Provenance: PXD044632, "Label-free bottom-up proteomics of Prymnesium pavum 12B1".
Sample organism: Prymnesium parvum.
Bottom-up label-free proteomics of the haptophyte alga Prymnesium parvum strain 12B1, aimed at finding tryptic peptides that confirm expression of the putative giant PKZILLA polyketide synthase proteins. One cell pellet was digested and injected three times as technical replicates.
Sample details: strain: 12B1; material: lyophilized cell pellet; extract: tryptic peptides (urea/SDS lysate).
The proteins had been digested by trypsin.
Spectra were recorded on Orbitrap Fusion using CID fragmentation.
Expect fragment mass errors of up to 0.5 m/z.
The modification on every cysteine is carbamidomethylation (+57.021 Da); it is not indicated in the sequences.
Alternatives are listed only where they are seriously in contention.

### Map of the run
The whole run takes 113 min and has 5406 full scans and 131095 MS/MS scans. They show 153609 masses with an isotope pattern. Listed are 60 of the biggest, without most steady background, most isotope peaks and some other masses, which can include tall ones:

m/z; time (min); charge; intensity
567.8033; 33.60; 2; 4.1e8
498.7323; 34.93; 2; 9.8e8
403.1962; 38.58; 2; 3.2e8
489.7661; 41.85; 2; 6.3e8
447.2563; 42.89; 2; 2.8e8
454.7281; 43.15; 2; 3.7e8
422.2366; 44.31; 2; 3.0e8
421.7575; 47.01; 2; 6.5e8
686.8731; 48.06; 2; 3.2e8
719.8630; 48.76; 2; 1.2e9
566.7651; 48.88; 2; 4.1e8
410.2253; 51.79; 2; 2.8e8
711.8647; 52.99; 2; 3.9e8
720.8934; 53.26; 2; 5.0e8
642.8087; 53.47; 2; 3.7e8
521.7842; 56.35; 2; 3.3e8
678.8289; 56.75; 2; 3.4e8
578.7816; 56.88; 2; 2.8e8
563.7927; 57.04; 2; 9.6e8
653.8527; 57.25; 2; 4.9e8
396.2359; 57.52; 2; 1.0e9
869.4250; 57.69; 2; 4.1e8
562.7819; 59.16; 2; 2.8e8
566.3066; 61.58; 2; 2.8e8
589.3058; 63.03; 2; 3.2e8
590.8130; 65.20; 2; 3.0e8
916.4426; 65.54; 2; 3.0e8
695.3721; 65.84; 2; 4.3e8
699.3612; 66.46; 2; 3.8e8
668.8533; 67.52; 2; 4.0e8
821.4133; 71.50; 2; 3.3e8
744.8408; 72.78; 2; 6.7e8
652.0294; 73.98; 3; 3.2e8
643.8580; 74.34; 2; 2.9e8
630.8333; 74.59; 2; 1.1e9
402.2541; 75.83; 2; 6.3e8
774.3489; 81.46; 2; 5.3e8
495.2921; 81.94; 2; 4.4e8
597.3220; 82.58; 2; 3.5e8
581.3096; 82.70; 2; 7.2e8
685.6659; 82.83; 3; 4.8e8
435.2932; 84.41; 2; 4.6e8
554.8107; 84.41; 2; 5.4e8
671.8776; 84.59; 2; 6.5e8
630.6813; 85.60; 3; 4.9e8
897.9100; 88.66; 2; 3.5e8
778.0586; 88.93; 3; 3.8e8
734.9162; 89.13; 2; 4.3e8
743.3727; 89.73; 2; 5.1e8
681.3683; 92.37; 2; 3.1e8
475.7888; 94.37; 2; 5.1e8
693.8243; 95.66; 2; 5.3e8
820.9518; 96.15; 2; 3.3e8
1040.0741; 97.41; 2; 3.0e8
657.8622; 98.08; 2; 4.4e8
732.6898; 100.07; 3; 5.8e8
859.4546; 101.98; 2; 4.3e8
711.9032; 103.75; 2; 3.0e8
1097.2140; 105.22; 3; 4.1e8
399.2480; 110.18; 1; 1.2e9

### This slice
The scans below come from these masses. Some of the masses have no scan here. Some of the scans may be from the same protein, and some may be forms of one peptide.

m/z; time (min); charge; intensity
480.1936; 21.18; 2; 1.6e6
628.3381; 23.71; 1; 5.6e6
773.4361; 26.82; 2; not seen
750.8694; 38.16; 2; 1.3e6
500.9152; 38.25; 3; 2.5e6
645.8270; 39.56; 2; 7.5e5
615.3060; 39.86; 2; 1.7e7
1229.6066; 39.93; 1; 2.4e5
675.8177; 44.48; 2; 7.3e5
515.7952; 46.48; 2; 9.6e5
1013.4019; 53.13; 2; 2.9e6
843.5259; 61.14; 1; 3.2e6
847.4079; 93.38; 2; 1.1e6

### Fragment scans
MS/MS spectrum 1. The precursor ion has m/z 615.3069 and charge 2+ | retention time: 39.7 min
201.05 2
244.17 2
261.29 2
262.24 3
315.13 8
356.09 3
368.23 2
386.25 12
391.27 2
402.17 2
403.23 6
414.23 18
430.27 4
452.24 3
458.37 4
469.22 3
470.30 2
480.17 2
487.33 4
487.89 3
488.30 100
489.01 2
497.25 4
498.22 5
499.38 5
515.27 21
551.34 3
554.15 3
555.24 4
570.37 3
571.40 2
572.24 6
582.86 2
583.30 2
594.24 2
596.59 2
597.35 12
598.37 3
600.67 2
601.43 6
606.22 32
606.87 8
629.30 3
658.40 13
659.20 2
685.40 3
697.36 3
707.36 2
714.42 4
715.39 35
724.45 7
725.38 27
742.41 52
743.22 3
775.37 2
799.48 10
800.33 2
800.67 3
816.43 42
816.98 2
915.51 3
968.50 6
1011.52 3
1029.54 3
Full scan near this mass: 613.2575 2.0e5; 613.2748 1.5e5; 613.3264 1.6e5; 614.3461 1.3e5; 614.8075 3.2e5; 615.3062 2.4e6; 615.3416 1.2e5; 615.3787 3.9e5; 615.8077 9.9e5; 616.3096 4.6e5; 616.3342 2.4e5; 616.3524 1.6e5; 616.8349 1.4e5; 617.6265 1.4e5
Putative peptide: AENVTGGIPESR
Confidence: 99%
Could also be: n/a
Protein: C3H1-type domain-containing protein (AB1Y20_014171, A0AB34IGE0)
Fragment annotation:
mz,ion
262.24,y2
391.27,y3
488.30,y4
601.43,y5
658.40,y6
715.39,y7
816.43,y8
915.51,y9
458.37,y9^2+
1029.54,y10
315.13,b3
414.23,b4
515.27,b5
572.24,b6
629.30,b7
742.41,b8
968.50,b10
244.17,y2-H2O
583.30,y5-H2O
697.36,y7-H2O
799.48,y8-NH3
1011.52,y10-H2O
497.25,b5-H2O
498.22,b5-NH3
555.24,b6-NH3
724.45,b8-H2O
725.38,b8-NH3
386.25,a4
487.33,a5
714.42,a8
606.22,parent-H2O^2+
743.22,b8 iso1
800.33,y8-NH3 iso1

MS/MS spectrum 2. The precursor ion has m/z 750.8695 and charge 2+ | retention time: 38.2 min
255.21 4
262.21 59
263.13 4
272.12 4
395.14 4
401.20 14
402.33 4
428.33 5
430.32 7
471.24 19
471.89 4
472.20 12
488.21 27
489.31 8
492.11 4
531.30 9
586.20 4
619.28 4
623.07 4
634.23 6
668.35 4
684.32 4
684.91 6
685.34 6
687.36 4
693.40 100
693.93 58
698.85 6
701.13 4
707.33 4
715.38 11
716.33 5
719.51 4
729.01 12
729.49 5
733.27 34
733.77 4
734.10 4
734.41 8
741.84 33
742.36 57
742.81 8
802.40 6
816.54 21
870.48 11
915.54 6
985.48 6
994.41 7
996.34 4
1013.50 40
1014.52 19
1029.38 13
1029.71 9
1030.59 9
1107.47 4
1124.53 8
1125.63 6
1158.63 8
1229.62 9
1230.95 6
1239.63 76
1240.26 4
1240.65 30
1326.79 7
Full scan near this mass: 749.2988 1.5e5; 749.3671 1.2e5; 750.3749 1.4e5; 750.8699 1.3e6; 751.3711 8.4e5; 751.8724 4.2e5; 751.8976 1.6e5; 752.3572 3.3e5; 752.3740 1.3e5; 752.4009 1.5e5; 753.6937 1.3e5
Compared with scan 1, this peptide measures about 271.13 Da heavier. Recurring here: that scan's y2, y4, y7, y8, y9 and y10. Moved by the same mass: scan 1's b3 to 586.20 (b5 here), b4 to 685.34 (b6 here), b8 to 1013.50 (b10 here), b10 to 1239.63 (b12 here).
Putative peptide: DRAENVTGGIPESR
Confidence: 99%
Could also be: n/a
Protein: C3H1-type domain-containing protein (AB1Y20_014171, A0AB34IGE0)
Fragment annotation:
mz,ion
262.21,y2
488.21,y4
715.38,y7
816.54,y8
915.54,y9
1029.38,y10
1158.63,y11
1229.62,y12
693.40,y13^2+
272.12,b2
472.20,b4
586.20,b5
685.34,b6
1013.50,b10
1239.63,b12
471.24,y4-NH3
255.21,b2-NH3
668.35,b6-NH3
985.48,a10
742.36,parent-H2O^2+
489.31,y4 iso1
716.33,y7 iso1
1014.52,b10 iso1

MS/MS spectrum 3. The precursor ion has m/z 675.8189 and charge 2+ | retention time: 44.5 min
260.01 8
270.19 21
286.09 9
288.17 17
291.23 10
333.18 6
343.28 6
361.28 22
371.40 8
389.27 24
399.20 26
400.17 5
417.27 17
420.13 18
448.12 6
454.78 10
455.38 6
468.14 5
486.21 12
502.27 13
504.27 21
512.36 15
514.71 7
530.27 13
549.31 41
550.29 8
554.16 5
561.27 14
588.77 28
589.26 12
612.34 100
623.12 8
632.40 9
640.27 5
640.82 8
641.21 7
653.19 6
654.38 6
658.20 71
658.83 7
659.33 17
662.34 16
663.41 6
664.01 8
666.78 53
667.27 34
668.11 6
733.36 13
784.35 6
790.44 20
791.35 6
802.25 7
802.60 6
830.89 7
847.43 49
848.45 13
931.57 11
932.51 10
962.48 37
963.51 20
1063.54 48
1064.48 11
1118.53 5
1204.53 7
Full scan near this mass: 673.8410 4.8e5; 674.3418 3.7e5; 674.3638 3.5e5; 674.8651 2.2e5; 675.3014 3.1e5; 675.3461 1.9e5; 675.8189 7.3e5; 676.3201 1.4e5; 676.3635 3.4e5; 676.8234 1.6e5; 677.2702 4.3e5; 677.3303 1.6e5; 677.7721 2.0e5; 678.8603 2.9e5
Putative peptide: SSITDGGALEEGSK
Confidence: 99%
Could also be: n/a
Protein: C3H1-type domain-containing protein (AB1Y20_014171, A0AB34IGE0)
Fragment annotation:
mz,ion
291.23,y3
420.13,y4
549.31,y5
662.34,y6
733.36,y7
790.44,y8
847.43,y9
962.48,y10
1063.54,y11
588.77,y12^2+
632.40,y13^2+
288.17,b3
389.27,b4
504.27,b5
561.27,b6
802.60,b9
931.57,b10
1204.53,b13
270.19,b3-H2O
486.21,b5-H2O
784.35,b9-H2O
361.28,a4
666.78,parent-H2O^2+
550.29,y5 iso1
663.41,y6 iso1
791.35,y8 iso1
848.45,y9 iso1
963.51,y10 iso1
1064.48,y11 iso1

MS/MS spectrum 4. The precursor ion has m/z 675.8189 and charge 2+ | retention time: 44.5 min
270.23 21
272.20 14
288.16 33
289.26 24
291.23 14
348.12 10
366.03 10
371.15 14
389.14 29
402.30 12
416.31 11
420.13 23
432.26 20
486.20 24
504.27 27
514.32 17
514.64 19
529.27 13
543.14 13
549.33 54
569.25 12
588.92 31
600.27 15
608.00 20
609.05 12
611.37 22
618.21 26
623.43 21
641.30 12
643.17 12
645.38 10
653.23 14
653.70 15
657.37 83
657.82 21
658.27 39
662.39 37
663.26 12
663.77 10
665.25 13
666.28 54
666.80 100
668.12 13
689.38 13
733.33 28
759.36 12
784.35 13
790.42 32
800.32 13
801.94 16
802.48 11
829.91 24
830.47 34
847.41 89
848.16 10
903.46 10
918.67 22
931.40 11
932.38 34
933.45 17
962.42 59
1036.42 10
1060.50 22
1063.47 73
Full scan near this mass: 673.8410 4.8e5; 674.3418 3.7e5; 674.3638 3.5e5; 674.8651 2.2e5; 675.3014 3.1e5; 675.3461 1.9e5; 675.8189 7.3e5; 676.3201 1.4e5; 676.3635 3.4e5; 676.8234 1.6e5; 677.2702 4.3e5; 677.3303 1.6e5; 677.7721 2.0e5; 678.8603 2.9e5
Same precursor as scan 3 and at about the same time. Recurring here: that scan's y5, y6, y7, y8, y9, y10, y11 and y12^2+.
Putative peptide: SSITDGGALEEGSK
Confidence: 99%
Could also be: n/a
Protein: C3H1-type domain-containing protein (AB1Y20_014171, A0AB34IGE0)
Fragment annotation:
mz,ion
291.23,y3
420.13,y4
549.33,y5
662.39,y6
733.33,y7
790.42,y8
847.41,y9
962.42,y10
1063.47,y11
588.92,y12^2+
288.16,b3
389.14,b4
504.27,b5
618.21,b7
689.38,b8
802.48,b9
931.40,b10
1060.50,b11
270.23,b3-H2O
371.15,b4-H2O
486.20,b5-H2O
543.14,b6-H2O
600.27,b7-H2O
784.35,b9-H2O
903.46,a10
666.80,parent-H2O^2+
663.26,y6 iso1

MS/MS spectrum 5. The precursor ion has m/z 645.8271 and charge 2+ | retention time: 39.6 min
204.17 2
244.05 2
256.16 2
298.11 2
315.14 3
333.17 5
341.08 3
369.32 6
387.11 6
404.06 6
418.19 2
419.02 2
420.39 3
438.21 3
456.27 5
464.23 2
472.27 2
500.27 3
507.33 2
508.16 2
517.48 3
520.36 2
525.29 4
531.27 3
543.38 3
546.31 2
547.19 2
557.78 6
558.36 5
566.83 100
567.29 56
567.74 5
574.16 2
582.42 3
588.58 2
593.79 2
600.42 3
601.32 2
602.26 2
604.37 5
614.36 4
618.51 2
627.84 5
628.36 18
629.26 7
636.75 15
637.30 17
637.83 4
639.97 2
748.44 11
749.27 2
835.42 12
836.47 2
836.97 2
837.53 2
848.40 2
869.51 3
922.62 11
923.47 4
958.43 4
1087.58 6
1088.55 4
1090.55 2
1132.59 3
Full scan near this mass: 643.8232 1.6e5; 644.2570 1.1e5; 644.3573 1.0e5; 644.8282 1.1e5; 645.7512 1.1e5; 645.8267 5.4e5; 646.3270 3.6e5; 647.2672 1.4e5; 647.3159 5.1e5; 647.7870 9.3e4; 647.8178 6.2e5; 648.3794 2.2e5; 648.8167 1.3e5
Putative peptide: SAPLSSGSSIAEGK
Confidence: 99%
Could also be: n/a
Protein: Ubiquitin-like domain-containing protein (AB1Y20_001126, A0AB34K7C0)
Fragment annotation:
mz,ion
204.17,y2
333.17,y3
604.37,y6
748.44,y8
835.42,y9
418.19,y9^2+
922.62,y10
1132.59,y12
566.83,y12^2+
256.16,b3
369.32,b4
456.27,b5
543.38,b6
600.42,b7
958.43,b11
1087.58,b12
315.14,y3-H2O
500.27,y5-NH3
438.21,b5-H2O
525.29,b6-H2O
869.51,b10-H2O
636.75,parent-H2O^2+
749.27,y8 iso1
836.47,y9 iso1
923.47,y10 iso1
1088.55,b12 iso1

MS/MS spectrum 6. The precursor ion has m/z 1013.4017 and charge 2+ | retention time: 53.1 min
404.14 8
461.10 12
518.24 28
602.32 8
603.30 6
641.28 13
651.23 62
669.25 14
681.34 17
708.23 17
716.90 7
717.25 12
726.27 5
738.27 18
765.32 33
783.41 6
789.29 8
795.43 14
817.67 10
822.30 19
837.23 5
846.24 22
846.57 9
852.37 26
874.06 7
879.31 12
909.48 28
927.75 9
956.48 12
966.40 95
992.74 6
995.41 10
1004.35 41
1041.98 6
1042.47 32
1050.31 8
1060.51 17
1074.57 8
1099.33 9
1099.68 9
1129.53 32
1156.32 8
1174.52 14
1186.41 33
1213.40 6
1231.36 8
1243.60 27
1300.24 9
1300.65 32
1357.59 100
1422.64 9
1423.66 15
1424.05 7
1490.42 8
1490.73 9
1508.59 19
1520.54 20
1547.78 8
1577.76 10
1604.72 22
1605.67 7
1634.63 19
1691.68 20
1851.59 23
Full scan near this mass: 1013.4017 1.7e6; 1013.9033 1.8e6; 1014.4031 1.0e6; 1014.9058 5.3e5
Putative peptide: GGGYGGGYGGGGYGGGGGYGGGGDR
Confidence: 99%
Could also be: n/a
Protein: C3H1-type domain-containing protein (AB1Y20_014171, A0AB34IGE0)
Fragment annotation:
mz,ion
404.14,y4
461.10,y5
518.24,y6
681.34,y7
738.27,y8
795.43,y9
852.37,y10
909.48,y11
966.40,y12
1129.53,y13
1186.41,y14
1243.60,y15
1300.65,y16
1357.59,y17
1520.54,y18
1577.76,y19
789.29,y19^2+
1634.63,y20
1691.68,y21
846.24,y21^2+
927.75,y22^2+
956.48,y23^2+
669.25,b8
726.27,b9
783.41,b10
1060.51,b13
1174.52,b15
1231.36,b16
1508.59,b19
1851.59,b24
708.23,b9-H2O
765.32,b10-H2O
822.30,b11-H2O
879.31,b12-H2O
1042.47,b13-H2O
1099.33,b14-H2O
1156.32,b15-H2O
1213.40,b16-H2O
1490.73,b19-H2O
1547.78,b20-H2O
1604.72,b21-H2O
641.28,a8
651.23,b8-H2O or y16^2+
1004.35,parent-H2O^2+
1605.67,b21-H2O iso1

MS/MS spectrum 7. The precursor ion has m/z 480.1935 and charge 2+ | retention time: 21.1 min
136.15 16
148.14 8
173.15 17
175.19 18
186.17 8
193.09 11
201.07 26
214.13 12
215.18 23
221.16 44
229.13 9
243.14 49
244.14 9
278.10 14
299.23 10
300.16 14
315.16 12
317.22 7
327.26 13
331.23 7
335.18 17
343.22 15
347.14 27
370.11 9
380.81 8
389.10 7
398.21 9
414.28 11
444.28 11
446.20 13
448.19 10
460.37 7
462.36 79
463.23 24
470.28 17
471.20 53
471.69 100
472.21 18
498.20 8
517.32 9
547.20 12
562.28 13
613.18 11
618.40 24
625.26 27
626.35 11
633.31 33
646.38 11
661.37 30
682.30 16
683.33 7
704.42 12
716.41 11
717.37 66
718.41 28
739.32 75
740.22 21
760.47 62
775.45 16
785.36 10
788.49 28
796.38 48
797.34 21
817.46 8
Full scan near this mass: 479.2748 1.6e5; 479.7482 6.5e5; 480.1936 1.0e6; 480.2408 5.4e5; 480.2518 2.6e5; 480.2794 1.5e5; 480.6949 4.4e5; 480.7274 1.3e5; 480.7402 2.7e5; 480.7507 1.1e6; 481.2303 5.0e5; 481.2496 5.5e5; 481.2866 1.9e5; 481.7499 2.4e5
Putative peptide: YGGGYDGDR
Confidence: 99%
Could also be: n/a
Protein: C3H1-type domain-containing protein (AB1Y20_014171, A0AB34IGE0)
Fragment annotation:
mz,ion
175.19,y1
347.14,y3
462.36,y4
625.26,y5
682.30,y6
739.32,y7
796.38,y8
221.16,b2
278.10,b3
335.18,b4
498.20,b5
613.18,b6
785.36,b8
317.22,b4-H2O
193.09,a2
471.20,parent-H2O^2+
463.23,y4 iso1
626.35,y5 iso1
683.33,y6 iso1
740.22,y7 iso1
797.34,y8 iso1

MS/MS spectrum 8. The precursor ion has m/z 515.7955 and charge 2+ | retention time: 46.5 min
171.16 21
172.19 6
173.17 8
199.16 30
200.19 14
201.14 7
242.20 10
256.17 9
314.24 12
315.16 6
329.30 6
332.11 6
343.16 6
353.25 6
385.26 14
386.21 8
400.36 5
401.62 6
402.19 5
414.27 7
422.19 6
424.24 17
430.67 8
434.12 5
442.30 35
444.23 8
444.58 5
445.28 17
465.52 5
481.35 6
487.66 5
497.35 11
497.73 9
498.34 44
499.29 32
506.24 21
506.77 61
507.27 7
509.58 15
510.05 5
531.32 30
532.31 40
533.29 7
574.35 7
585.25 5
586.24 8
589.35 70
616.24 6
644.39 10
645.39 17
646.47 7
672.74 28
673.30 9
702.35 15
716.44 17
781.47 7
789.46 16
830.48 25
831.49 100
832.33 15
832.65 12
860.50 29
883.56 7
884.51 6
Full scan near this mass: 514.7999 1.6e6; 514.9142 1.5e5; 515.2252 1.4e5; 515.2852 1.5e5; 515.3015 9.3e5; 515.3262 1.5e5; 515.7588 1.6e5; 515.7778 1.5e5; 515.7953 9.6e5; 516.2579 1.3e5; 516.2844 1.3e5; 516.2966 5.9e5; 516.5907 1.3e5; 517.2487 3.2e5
Putative peptide: VAASLGSLNAK
Confidence: 99%
Could also be: n/a
Protein: Uncharacterized protein (AB1Y20_020914, A0AB34JKK8)
Fragment annotation:
mz,ion
332.11,y3
445.28,y4
532.31,y5
589.35,y6
702.35,y7
789.46,y8
860.50,y9
430.67,y9^2+
171.16,b2
242.20,b3
329.30,b4
442.30,b5
586.24,b7
884.51,b10
314.24,y3-H2O
424.24,b5-H2O
481.35,b6-H2O
414.27,a5
506.77,parent-H2O^2+
533.29,y5 iso1

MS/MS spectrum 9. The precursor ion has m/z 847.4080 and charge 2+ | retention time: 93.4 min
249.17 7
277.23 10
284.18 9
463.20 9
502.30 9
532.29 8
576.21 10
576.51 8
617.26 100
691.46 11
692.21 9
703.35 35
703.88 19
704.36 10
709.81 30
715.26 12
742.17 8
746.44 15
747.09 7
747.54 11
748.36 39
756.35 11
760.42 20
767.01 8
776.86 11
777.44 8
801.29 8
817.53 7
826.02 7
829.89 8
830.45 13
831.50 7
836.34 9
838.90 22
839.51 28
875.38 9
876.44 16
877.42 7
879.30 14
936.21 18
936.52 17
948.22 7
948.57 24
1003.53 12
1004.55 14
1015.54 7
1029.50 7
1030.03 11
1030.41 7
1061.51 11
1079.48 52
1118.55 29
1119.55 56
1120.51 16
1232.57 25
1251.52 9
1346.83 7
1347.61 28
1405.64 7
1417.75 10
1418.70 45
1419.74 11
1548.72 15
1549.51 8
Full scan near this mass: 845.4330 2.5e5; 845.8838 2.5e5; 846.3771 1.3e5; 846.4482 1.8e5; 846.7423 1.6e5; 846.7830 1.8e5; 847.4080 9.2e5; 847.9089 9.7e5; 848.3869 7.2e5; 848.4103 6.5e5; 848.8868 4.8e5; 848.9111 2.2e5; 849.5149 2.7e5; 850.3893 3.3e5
Putative peptide: YLADLDQEEDELIK
Confidence: 99%
Could also be: n/a
Protein: Ubiquitin-like domain-containing protein (AB1Y20_001126, A0AB34K7C0)
Fragment annotation:
mz,ion
502.30,y4
617.26,y5
746.44,y6
875.38,y7
1003.53,y8
1118.55,y9
1346.83,y11
1417.75,y12
709.81,y12^2+
277.23,b2
463.20,b4
576.21,b5
691.46,b6
948.57,b8
801.29,b7-H2O
249.17,a2

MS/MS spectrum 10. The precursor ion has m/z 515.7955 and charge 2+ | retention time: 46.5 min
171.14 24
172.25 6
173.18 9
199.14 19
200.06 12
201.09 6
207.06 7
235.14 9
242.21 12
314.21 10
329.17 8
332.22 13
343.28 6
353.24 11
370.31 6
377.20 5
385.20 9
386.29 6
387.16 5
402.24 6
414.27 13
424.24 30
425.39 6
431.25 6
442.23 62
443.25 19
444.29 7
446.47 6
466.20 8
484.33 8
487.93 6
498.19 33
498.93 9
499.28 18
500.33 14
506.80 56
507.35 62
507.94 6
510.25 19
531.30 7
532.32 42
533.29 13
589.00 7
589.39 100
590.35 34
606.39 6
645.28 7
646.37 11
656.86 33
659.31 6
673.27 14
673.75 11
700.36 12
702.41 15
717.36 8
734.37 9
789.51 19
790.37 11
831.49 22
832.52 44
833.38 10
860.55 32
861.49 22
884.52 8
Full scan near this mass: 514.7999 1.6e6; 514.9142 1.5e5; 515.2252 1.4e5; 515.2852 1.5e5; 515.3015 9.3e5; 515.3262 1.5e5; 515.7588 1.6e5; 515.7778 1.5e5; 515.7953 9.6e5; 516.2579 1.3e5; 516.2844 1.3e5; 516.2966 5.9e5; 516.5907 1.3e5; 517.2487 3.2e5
The same precursor as scan 8 and at about the same time. Recurring here: that scan's b5, b10, y3, y5, y6, y7, y8 and y9.
Putative peptide: VAASLGSLNAK
Confidence: 99%
Could also be: n/a
Protein: Uncharacterized protein (AB1Y20_020914, A0AB34JKK8)
Fragment annotation:
mz,ion
332.22,y3
532.32,y5
589.39,y6
702.41,y7
789.51,y8
860.55,y9
466.20,y10^2+
171.14,b2
242.21,b3
329.17,b4
442.23,b5
884.52,b10
314.21,y3-H2O
424.24,b5-H2O
414.27,a5
506.80,parent-H2O^2+
425.39,b5-H2O iso1
443.25,b5 iso1
533.29,y5 iso1
590.35,y6 iso1
790.37,y8 iso1
861.49,y9 iso1

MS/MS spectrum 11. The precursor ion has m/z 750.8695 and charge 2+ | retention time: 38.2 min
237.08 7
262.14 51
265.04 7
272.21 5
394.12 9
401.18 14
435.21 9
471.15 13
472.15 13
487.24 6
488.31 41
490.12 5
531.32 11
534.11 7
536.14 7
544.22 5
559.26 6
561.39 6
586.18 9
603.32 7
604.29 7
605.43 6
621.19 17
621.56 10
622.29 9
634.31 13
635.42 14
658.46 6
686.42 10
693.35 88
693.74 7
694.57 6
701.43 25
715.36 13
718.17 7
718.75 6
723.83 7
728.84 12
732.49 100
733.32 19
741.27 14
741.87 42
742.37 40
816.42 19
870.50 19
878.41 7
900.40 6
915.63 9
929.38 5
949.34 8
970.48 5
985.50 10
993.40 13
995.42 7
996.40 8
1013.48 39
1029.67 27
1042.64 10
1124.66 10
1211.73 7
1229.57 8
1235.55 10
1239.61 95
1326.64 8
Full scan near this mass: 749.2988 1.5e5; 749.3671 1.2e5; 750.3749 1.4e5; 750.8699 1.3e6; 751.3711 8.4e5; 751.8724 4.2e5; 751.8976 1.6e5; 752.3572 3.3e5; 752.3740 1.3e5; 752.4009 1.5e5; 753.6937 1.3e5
Same precursor as scan 2 and at about the same time. Recurring here: that scan's y2, y4, y7, y8, y9, y10, y12 and y13^2+.
Putative peptide: DRAENVTGGIPESR
Confidence: 99%
Could also be: n/a
Protein: C3H1-type domain-containing protein (AB1Y20_014171, A0AB34IGE0)
Fragment annotation:
mz,ion
262.14,y2
488.31,y4
658.46,y6
715.36,y7
816.42,y8
915.63,y9
1029.67,y10
1229.57,y12
693.35,y13^2+
272.21,b2
472.15,b4
586.18,b5
900.40,b9
1013.48,b10
1239.61,b12
1326.64,b13
471.15,y4-NH3
995.42,b10-H2O
996.40,b10-NH3
985.50,a10
741.87,parent-H2O^2+

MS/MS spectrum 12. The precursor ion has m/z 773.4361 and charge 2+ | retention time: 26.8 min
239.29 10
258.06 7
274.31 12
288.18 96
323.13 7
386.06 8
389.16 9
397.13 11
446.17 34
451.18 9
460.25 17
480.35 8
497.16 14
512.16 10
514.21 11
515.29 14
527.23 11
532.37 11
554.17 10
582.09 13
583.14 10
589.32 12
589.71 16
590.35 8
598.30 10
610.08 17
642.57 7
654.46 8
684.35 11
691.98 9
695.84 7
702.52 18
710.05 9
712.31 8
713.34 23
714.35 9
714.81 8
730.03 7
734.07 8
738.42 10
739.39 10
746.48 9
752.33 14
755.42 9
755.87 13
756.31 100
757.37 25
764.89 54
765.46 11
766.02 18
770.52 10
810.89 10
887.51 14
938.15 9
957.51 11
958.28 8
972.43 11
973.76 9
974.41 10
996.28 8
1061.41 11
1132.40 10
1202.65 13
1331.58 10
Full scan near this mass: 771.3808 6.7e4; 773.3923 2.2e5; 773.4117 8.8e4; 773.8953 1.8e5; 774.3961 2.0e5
Putative peptide: unknown

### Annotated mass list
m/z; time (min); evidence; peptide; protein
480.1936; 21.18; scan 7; YGGGYDGDR; C3H1-type domain-containing protein (A0AB34IGE0)
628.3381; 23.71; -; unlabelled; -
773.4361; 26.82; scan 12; unlabelled; -
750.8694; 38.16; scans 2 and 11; DRAENVTGGIPESR; C3H1-type domain-containing protein (A0AB34IGE0)
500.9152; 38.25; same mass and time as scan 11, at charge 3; DRAENVTGGIPESR; C3H1-type domain-containing protein (A0AB34IGE0)
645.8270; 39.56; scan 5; SAPLSSGSSIAEGK; Ubiquitin-like domain-containing protein (A0AB34K7C0)
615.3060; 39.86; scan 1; AENVTGGIPESR; C3H1-type domain-containing protein (A0AB34IGE0)
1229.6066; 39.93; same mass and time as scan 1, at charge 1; AENVTGGIPESR; C3H1-type domain-containing protein (A0AB34IGE0)
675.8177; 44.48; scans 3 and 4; SSITDGGALEEGSK; C3H1-type domain-containing protein (A0AB34IGE0)
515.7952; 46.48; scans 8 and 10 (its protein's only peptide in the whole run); VAASLGSLNAK; Uncharacterized protein (A0AB34JKK8) (rests on one peptide)
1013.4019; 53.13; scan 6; GGGYGGGYGGGGYGGGGGYGGGGDR; C3H1-type domain-containing protein (A0AB34IGE0)
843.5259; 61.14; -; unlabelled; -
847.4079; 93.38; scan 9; YLADLDQEEDELIK; Ubiquitin-like domain-containing protein (A0AB34K7C0)

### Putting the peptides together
- Scans 1, 2, 3, 4, 6, 7 and 11: 5 peptides of C3H1-type domain-containing protein (AB1Y20_014171, A0AB34IGE0). These scans cover residues 63-76, 90-103, 151-175 and 247-255 of its 260 residues.
- Scans 5 and 9: 2 peptides of Ubiquitin-like domain-containing protein (AB1Y20_001126, A0AB34K7C0). These scans cover residues 32-45 and 748-761 of its 801 residues.